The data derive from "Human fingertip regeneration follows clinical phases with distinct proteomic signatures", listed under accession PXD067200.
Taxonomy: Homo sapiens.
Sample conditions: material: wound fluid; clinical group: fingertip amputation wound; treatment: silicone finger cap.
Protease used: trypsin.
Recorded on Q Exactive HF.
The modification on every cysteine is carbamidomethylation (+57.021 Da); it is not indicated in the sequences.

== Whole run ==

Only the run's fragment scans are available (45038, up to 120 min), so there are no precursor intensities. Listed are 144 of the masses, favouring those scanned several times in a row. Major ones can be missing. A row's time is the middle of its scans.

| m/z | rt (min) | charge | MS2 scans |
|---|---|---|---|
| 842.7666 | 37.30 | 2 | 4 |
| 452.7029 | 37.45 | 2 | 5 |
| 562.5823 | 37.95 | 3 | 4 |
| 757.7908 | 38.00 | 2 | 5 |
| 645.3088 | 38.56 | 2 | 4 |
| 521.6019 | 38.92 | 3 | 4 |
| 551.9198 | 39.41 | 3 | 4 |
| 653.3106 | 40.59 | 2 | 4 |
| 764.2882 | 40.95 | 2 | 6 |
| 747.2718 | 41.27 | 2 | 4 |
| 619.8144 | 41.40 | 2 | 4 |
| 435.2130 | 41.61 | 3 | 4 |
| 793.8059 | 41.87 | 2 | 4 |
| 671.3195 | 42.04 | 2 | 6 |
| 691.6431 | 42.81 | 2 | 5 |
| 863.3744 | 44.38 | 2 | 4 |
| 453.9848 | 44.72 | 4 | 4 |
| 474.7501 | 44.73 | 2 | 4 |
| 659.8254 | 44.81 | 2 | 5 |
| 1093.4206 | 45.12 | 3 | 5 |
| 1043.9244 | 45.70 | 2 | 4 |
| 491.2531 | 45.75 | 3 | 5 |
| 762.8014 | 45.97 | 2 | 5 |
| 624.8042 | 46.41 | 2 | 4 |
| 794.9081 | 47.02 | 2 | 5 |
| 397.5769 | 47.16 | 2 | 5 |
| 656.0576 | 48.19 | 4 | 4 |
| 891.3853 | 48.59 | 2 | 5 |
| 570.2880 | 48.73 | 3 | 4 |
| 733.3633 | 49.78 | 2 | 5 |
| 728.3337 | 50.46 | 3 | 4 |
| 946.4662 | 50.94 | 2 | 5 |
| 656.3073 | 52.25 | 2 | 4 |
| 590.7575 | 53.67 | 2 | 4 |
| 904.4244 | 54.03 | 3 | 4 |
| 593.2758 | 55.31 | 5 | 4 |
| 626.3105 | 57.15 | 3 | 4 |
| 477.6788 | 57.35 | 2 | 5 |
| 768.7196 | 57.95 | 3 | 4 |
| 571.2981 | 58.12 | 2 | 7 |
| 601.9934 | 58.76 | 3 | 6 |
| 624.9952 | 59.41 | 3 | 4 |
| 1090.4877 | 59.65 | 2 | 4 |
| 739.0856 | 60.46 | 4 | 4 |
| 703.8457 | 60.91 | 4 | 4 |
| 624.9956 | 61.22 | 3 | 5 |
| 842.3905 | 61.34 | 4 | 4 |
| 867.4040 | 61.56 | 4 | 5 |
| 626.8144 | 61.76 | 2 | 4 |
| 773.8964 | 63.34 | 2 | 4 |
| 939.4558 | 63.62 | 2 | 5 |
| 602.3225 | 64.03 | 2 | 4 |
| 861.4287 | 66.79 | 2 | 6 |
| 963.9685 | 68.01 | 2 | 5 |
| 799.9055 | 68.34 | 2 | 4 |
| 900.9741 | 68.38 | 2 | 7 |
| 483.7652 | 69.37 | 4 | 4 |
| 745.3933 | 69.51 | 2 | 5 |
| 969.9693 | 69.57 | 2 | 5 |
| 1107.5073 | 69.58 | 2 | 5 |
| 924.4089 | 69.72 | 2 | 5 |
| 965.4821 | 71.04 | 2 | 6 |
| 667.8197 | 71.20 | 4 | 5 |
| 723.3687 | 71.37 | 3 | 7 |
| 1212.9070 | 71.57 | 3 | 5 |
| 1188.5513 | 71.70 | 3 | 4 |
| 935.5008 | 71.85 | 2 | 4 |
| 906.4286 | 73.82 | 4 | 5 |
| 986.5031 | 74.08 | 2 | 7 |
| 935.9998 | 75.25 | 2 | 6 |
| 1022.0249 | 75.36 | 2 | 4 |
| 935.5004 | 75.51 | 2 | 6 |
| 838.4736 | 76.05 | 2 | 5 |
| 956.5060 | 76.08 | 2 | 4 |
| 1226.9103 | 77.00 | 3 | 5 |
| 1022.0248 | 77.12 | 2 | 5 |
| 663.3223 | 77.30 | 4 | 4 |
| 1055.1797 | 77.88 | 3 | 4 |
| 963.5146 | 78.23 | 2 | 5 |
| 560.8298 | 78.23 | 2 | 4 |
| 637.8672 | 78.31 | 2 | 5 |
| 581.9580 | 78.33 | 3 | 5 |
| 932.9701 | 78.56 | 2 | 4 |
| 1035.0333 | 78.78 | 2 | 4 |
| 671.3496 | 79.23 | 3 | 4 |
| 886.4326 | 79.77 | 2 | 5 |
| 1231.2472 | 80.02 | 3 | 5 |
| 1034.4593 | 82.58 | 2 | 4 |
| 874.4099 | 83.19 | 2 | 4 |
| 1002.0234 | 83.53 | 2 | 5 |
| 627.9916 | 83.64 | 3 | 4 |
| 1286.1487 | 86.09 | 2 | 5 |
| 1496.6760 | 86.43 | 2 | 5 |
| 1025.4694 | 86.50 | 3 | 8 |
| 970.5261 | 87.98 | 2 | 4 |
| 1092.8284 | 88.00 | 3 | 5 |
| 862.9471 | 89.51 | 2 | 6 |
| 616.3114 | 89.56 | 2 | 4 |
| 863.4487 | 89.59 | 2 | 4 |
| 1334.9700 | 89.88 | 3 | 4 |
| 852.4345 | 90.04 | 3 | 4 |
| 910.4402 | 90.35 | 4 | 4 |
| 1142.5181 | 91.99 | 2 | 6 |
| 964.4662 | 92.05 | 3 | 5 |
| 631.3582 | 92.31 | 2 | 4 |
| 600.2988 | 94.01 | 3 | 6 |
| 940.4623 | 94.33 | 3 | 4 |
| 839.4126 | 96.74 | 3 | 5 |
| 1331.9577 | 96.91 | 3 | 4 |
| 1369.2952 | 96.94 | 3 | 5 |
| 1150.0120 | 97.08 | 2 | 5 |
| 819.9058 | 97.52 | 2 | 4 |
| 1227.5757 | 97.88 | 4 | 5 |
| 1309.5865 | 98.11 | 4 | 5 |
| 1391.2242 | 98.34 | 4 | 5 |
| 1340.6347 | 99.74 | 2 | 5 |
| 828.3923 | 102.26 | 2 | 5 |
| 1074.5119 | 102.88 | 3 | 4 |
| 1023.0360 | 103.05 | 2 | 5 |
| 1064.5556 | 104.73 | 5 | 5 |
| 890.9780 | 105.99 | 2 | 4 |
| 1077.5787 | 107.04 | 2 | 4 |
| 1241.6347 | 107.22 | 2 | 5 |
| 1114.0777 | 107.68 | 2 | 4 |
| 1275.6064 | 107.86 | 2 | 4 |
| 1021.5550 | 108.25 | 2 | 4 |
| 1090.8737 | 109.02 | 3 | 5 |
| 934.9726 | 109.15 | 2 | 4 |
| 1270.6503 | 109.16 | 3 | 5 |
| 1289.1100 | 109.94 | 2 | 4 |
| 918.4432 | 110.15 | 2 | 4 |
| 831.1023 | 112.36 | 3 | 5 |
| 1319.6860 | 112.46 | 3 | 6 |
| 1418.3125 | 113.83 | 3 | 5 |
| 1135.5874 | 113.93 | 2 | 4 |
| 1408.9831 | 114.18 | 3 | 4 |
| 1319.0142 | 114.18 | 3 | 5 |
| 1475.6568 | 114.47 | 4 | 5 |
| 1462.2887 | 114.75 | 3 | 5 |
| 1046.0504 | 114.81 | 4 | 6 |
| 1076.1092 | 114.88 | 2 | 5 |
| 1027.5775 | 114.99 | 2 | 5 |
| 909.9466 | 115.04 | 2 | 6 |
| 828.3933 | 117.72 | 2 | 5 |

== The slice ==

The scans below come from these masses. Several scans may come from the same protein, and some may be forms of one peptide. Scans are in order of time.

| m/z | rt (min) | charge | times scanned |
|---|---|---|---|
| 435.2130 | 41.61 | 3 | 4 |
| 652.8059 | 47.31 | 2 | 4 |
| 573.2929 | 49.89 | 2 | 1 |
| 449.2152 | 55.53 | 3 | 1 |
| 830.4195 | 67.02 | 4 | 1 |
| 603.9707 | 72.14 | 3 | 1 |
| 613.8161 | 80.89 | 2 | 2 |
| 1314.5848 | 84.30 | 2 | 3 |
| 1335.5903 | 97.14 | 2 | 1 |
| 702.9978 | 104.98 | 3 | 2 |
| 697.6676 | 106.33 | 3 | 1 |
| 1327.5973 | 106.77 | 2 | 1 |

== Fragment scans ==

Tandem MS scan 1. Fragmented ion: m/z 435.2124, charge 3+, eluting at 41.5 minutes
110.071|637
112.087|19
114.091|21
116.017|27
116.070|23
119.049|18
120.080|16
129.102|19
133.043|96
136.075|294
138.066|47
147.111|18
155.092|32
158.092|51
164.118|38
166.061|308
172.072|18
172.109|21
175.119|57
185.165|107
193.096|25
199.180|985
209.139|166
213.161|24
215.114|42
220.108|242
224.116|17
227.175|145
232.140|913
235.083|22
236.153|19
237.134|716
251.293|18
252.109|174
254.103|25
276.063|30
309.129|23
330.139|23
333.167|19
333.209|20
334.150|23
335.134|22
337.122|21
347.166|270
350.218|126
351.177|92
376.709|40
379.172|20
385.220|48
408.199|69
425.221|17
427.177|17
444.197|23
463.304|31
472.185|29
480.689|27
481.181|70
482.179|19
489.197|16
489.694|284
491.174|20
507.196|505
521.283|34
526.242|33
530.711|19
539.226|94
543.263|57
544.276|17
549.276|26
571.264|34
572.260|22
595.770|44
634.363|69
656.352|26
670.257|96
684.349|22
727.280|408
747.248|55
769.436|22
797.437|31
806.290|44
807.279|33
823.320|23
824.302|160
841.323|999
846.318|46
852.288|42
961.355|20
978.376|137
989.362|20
Explained peaks: 110.071 H immonium | 112.087 R-17 immonium | 133.043 C(cam) immonium | 136.075 Y immonium | 158.092 y1-17 | 172.072 int. NG | 175.119 y1 | 185.165 int. IV-28 | 199.180 a2 | 209.139 int. VH-28 | 213.161 int. IV | 215.114 y2-17 | 227.175 b2 | 232.140 y2 | 237.134 int. VH | 252.109 int. HN | 254.103 y4^2 | 276.063 int. CD | 309.129 int. HNG | 330.139 y3-17 | 335.134 int. NGY | 347.166 y3 | 350.218 int. IVH | 351.177 int. VHN | 408.199 int. VHNG | 463.304 b4 | 480.689 y8-18^2 | 481.181 y8-17^2 | 489.694 y8^2 | 507.196 y4 | 530.711 y9-17^2 | 539.226 y9^2 | 595.770 y10^2 | 634.363 b6 | 670.257 y5 | 727.280 y6 | 769.436 a7 | 797.437 b7 | 823.320 y7-18 | 824.302 y7-17 | 841.323 y7 | 961.355 y8-17 | 978.376 y8
Interpretation: LIVHNGYCDGR - near certain, 99%
From: Retinol-binding protein 4 (RBP4, P02753)

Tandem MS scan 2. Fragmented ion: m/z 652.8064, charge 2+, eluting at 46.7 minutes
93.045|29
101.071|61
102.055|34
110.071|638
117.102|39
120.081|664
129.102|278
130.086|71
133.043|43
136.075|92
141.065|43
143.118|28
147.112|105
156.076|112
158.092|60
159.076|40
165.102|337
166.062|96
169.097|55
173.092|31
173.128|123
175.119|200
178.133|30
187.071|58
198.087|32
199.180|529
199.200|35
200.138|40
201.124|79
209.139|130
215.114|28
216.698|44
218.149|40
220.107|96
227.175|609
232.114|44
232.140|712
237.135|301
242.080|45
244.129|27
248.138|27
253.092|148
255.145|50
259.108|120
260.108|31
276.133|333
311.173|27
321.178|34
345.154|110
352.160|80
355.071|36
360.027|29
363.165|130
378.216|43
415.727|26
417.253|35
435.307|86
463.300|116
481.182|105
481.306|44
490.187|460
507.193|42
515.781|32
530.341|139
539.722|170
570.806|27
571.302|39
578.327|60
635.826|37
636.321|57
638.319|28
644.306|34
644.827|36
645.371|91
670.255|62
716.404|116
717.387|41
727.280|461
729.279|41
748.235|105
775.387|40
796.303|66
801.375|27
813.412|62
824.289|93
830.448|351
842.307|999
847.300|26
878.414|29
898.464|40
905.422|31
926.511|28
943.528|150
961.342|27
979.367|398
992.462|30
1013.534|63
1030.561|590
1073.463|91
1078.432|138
Compared with scan 1, the neutral mass is about 0.98 Da heavier. Recurring here: that scan's b2, b4, y1, y2, y4, y5 and y6. Moved by the same mass, divided by the ion's charge: that scan's y7 to 842.307, y8 to 979.367, y8^2 to 490.187, y9^2 to 539.722.
Explained peaks: 110.071 H immonium | 133.043 C(cam) immonium | 136.075 Y immonium | 158.092 y1-17 | 175.119 y1 | 199.180 a2 | 209.139 int. VH-28 | 215.114 y2-17 | 227.175 b2 | 232.140 y2 | 237.135 int. VH | 253.092 int. HN(+0.98) | 352.160 int. VHN(+0.98) | 435.307 a4 | 463.300 b4 | 481.182 y8-18^2 | 490.187 y8^2 | 507.193 y4 | 539.722 y9^2 | 578.327 b5 | 670.255 y5 | 727.280 y6 | 824.289 y7-18 | 842.307 y7 | 979.367 y8 | 1073.463 b9 | 1078.432 y9
Interpretation: LIVHN(+0.98)GYCDGR - near certain, 99%
From: Retinol-binding protein 4 (RBP4, P02753)

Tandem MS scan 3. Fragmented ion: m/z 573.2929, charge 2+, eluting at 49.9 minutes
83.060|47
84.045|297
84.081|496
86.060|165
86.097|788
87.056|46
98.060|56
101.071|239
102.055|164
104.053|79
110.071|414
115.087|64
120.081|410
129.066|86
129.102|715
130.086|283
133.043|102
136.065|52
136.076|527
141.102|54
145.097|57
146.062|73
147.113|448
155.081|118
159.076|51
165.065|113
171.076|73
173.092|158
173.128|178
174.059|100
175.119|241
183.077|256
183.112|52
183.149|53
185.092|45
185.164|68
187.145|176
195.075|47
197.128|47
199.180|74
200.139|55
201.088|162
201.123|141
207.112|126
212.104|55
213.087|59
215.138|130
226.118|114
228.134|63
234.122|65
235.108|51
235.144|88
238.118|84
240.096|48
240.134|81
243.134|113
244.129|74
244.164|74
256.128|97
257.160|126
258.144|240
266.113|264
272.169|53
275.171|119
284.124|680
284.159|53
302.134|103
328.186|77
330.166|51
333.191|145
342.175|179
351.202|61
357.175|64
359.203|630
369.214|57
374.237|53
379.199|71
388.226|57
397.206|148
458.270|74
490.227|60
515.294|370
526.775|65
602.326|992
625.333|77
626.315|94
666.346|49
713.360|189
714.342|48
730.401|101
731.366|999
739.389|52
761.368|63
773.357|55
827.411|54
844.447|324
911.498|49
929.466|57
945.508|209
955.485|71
Explained peaks: 84.045 E-18 immonium | 86.060 a1 | 86.097 L/I immonium | 102.055 E immonium | 173.092 a2 | 175.119 y1 | 183.077 b2-18 | 185.092 int. PS | 187.145 int. TL-28 | 197.128 int. VP | 201.088 b2 | 215.138 int. TL | 226.118 int. SGV-18 | 243.134 int. LE | 244.129 int. SGV | 284.124 b3-18 | 284.159 int. VPS | 302.134 b3 | 330.166 int. LES | 342.175 y3-17 | 359.203 y3 | 397.206 b4-18 | 458.270 y4 | 515.294 y5 | 602.326 y6 | 713.360 y7-18 | 714.342 y7-17 | 731.366 y7 | 844.447 y8 | 945.508 y9
Interpretation: (+42.01)-ASTLESGVPSR - very likely, 85%

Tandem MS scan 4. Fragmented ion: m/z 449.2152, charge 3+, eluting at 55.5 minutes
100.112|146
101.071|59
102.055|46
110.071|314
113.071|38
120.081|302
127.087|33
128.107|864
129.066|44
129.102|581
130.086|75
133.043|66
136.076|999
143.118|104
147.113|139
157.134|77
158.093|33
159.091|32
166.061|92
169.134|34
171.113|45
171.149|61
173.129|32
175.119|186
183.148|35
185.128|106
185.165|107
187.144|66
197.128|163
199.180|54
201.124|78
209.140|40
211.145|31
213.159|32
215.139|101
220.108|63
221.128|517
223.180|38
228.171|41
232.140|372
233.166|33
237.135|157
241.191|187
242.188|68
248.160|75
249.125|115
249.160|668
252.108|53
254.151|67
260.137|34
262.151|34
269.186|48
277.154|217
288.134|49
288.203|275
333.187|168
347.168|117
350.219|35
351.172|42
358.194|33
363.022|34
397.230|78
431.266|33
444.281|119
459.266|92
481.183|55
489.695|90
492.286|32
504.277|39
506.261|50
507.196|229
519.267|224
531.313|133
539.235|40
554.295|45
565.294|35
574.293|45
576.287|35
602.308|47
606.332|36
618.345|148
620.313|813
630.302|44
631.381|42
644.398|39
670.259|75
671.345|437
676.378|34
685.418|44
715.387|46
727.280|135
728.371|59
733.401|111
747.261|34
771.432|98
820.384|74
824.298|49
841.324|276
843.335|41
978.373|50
Against scan 1, the neutral mass is about 42.01 Da heavier. The peaks in common include that scan's y3, y4, y5, y6, y7, y8, y8^2 and y9^2. Shifted by that mass: scan 1's b2 to 269.186, b6 to 676.378.
Explained peaks: 110.071 H immonium | 128.107 a1 | 133.043 C(cam) immonium | 136.076 Y immonium | 158.093 y1-17 | 175.119 y1 | 232.140 y2 | 241.191 a2 | 269.186 b2 | 347.168 y3 | 350.219 int. IVH | 481.183 y8-17^2 | 489.695 y8^2 | 507.196 y4 | 539.235 y9^2 | 670.259 y5 | 676.378 b6 | 727.280 y6 | 824.298 y7-17 | 841.324 y7 | 978.373 y8
Interpretation: (+42.01)-LIVHNGYCDGR - likely, 80%
From: Retinol-binding protein 4 (RBP4, P02753), if the peptide is right

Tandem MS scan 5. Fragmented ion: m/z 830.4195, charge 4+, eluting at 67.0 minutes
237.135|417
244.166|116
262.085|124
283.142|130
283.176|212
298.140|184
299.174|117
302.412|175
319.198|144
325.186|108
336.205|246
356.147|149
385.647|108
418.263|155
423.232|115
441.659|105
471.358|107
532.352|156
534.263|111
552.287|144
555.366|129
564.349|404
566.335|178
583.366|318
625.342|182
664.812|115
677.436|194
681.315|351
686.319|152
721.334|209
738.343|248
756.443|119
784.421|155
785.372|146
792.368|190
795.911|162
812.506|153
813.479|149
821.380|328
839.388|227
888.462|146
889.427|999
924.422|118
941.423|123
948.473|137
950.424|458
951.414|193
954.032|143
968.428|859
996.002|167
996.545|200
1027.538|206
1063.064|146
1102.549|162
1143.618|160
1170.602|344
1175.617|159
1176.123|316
Explained peaks: 237.135 b2 | 283.176 int. GPK | 298.140 int. PEA | 319.198 y3 | 336.205 b3 | 356.147 int. EPE | 423.232 b4 | 534.263 b5-18 | 552.287 b5 | 681.315 b6 | 721.334 y7 | 738.343 b7 | 784.421 y23^3 | 792.368 y8 | 821.380 b8-18 | 839.388 b8 | 889.427 y9 | 950.424 b9-18 | 954.032 y19^2 | 968.428 b9 | 1027.538 y20^2 | 1063.064 y21^2 | 1170.602 y12 | 1176.123 y23^2
Interpretation: VHVSEEGTEPEAM(+15.99)LQ(+0.98)VLGPKPALPAGTEDTAK - toss-up, 45%; or VHVSEEGTEPEAM(+15.99)LQVLGPKPALPAGTEDTAK at M+1 - toss-up, 45%
Deamidation and a 13C precursor both add about 1 Da.
From: Gelsolin (GSN, P06396)

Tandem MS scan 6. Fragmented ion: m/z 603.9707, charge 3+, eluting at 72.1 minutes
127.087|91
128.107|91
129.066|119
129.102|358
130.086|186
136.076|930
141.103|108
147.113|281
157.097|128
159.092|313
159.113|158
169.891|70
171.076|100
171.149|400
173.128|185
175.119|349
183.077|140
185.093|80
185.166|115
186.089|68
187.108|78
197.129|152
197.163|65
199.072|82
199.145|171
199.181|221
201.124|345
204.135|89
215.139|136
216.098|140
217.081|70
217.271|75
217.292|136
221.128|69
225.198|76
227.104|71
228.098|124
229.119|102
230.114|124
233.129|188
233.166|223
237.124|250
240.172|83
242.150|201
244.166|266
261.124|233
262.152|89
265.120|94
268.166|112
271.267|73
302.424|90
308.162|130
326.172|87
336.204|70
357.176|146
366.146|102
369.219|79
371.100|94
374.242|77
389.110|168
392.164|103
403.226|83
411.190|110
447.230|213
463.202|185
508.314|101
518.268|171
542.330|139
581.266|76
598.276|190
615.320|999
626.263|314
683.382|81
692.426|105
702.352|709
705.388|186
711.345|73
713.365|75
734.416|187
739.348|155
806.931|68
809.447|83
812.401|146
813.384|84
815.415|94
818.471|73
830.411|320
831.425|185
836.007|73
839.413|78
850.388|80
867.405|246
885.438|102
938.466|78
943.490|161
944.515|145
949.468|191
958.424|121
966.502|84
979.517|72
Explained peaks: 136.076 Y immonium | 175.119 y1 | 233.129 a2 | 261.124 b2 | 262.152 y2 | 308.162 y6^2 | 366.146 int. YMA | 392.164 b3 | 447.230 y4 | 463.202 b4 | 518.268 y5 | 615.320 y6 | 626.263 b5 | 702.352 y7 | 739.348 b6 | 812.401 y8-18 | 813.384 y8-17 | 830.411 y8 | 839.413 a7 | 850.388 b7-17 | 867.405 b7 | 943.490 y9
Interpretation: PYMAYLQIQSPAGQSR - near certain, 99%
From: Cathepsin G (CTSG, P08311)

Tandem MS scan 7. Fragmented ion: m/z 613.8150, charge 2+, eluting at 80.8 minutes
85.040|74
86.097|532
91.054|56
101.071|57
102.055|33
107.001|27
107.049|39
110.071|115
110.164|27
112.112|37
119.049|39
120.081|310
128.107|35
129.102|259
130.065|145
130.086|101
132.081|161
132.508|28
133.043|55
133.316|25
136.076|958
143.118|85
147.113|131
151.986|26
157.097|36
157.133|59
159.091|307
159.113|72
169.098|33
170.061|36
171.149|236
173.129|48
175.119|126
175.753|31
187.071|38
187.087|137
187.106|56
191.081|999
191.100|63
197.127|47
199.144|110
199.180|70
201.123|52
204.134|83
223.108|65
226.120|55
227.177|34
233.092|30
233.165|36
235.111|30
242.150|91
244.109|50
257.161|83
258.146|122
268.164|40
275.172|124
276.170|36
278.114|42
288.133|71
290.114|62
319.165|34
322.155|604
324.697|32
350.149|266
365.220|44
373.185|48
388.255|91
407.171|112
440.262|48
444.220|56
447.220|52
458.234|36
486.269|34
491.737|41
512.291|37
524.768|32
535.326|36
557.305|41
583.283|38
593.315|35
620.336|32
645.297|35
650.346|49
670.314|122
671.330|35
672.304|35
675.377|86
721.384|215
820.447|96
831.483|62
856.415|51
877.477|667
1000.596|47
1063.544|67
Explained peaks: 86.097 L/I immonium | 101.071 Q immonium | 120.081 F immonium | 129.102 y1-18 | 130.086 y1-17 | 136.076 Y immonium | 147.113 y1 | 157.097 int. GV | 159.091 W immonium | 187.071 int. AS(+27.99) | 242.150 int. LQ | 244.109 int. WG | 257.161 y2-18 | 258.146 y2-17 | 275.172 y2 | 322.155 a2 | 350.149 b2 | 388.255 y3 | 407.171 b3 | 447.220 int. AS(+27.99)FL | 535.326 y4 | 650.346 y5 | 721.384 y6 | 820.447 y7 | 877.477 y8 | 1063.544 y9
Interpretation: YWGVAS(+27.99)FLQK - very likely, 90%
From: Retinol-binding protein 4 (RBP4, P02753)

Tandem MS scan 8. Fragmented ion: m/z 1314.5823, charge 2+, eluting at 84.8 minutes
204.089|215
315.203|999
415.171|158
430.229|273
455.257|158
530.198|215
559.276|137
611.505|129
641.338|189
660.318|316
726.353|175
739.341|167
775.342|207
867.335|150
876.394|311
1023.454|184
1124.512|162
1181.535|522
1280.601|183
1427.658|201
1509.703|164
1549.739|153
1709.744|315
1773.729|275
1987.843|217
Explained peaks: 315.203 y3 | 415.171 int. NNW | 430.229 y4 | 455.257 b4 | 530.198 int. NNWD | 559.276 y5 | 641.338 b5 | 660.318 y6 | 739.341 b6-17 | 775.342 y7 | 876.394 y8 | 1023.454 y9 | 1124.512 y10 | 1181.535 y11 | 1280.601 y12 | 1427.658 y13 | 1773.729 y16 | 1987.843 y18
Interpretation: LLNNWDVCADM(+15.99)VGTFTDTEDPAK - near certain, 99%
From: Retinol-binding protein 4 (RBP4, P02753)

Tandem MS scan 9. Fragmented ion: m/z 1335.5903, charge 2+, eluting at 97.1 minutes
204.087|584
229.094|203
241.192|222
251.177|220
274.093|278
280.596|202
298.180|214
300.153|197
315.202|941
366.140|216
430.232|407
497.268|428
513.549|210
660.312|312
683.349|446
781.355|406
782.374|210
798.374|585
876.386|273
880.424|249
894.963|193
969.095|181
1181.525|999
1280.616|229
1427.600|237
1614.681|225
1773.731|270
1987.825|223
Explained peaks: 229.094 int. NN | 241.192 a2 | 251.177 b2-18 | 298.180 y3-17 | 315.202 y3 | 430.232 y4 | 497.268 b4 | 660.312 y6 | 683.349 b5 | 781.355 b6-17 | 798.374 b6 | 876.386 y8 | 880.424 b7-17 | 1181.525 y11 | 1280.616 y12 | 1773.731 y16 | 1987.825 y18
Interpretation: (+42.01)-LLNNWDVCADM(+15.99)VGTFTDTEDPAK - toss-up, 40%
From: Retinol-binding protein 4 (RBP4, P02753), if the peptide is right

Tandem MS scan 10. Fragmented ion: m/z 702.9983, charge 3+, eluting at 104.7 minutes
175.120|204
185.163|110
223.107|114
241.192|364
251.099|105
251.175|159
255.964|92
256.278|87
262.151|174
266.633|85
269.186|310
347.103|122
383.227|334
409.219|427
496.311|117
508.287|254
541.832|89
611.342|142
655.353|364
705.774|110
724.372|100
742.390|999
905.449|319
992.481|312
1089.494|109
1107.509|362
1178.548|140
Explained peaks: 175.120 y1 | 241.192 a2 | 251.175 b2-18 | 262.151 y2 | 269.186 b2 | 347.103 int. CAD | 383.227 b3 | 409.219 y3 | 496.311 b4 | 508.287 y4 | 611.342 b5 | 655.353 y5 | 724.372 y6-18 | 742.390 y6 | 905.449 y7 | 992.481 y8 | 1089.494 y9-18 | 1107.509 y9 | 1178.548 y10
Interpretation: (+42.01)-LLNLDGTCADSYSFVFSR - very likely, 85%
From: Retinol-binding protein 4 (RBP4, P02753)

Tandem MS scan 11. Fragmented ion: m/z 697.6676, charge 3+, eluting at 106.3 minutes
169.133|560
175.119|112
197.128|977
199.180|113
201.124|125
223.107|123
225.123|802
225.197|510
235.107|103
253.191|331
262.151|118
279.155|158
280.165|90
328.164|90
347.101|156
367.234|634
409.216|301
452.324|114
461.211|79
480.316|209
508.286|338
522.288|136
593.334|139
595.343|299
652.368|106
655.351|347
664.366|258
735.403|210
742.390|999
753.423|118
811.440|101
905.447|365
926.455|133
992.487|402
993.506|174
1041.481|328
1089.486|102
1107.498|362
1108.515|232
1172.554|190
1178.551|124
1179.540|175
Relative to scan 10, the neutral mass is about 15.99 Da lighter. The peaks in common include scan 10's y3, y4, y5, y6, y7, y8, y9 and y10. Shifted by that mass: that scan's b2 to 253.191, b3 to 367.234, b4 to 480.316, b5 to 595.343.
Explained peaks: 175.119 y1 | 225.197 a2 | 235.107 int. SF | 253.191 b2 | 262.151 y2 | 347.101 int. CAD | 367.234 b3 | 409.216 y3 | 452.324 a4 | 480.316 b4 | 508.286 y4 | 595.343 b5 | 652.368 b6 | 655.351 y5 | 735.403 b7-18 | 742.390 y6 | 753.423 b7 | 905.447 y7 | 992.487 y8 | 1089.486 y9-18 | 1107.498 y9 | 1178.551 y10
Interpretation: (+26.02)-LLNLDGTCADSYSFVFSR - very likely, 90%
From: Retinol-binding protein 4 (RBP4, P02753)

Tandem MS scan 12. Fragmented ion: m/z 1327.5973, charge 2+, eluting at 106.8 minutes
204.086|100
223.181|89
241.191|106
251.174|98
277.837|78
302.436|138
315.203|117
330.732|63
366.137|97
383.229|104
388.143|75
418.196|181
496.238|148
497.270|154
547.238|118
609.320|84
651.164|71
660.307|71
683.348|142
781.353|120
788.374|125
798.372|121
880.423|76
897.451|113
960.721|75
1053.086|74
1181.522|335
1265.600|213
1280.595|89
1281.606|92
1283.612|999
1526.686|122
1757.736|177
Explained peaks: 241.191 a2 | 251.174 b2-18 | 315.203 y3 | 383.229 b3 | 497.270 b4 | 660.307 y6 | 683.348 b5 | 781.353 b6-17 | 798.372 b6 | 880.423 b7-17 | 897.451 b7 | 1181.522 y11 | 1280.595 y12 | 1281.606 y12 M+1 | 1526.686 y14 | 1757.736 y16
Interpretation: (+42.01)-LLNNWDVCADMVGTFTDTEDPAK - toss-up, 40%
From: Retinol-binding protein 4 (RBP4, P02753), if the peptide is right

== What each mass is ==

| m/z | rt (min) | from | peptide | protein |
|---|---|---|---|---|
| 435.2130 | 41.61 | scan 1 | LIVHNGYCDGR | RBP4 |
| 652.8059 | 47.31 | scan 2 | LIVHN(+0.98)GYCDGR | RBP4 |
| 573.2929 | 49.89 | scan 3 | (+42.01)-ASTLESGVPSR | - |
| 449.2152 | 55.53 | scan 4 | (+42.01)-LIVHNGYCDGR (uncertain) | RBP4, if the peptide is right |
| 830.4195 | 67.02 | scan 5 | VHVSEEGTEPEAM(+15.99)LQ(+0.98)VLGPKPALPAGTEDTAK (uncertain) | GSN |
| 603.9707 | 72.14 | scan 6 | PYMAYLQIQSPAGQSR | CTSG |
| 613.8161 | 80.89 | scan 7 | YWGVAS(+27.99)FLQK | RBP4 |
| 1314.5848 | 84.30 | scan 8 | LLNNWDVCADM(+15.99)VGTFTDTEDPAK | RBP4 |
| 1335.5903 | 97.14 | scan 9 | (+42.01)-LLNNWDVCADM(+15.99)VGTFTDTEDPAK (only a guess) | RBP4, if the peptide is right |
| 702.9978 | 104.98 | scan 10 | (+42.01)-LLNLDGTCADSYSFVFSR | RBP4 |
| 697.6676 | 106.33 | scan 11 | (+26.02)-LLNLDGTCADSYSFVFSR | RBP4 |
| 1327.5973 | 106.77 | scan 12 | (+42.01)-LLNNWDVCADMVGTFTDTEDPAK (only a guess) | RBP4, if the peptide is right |

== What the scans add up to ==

- Scans 1, 2, 7, 8, 10 and 11: 4 peptides of Retinol-binding protein 4 (RBP4, P02753). These scans cover residues 81-103, 108-117, 140-157 and 185-195 of its 201 residues. Scans 4, 9 and 12 may belong here too.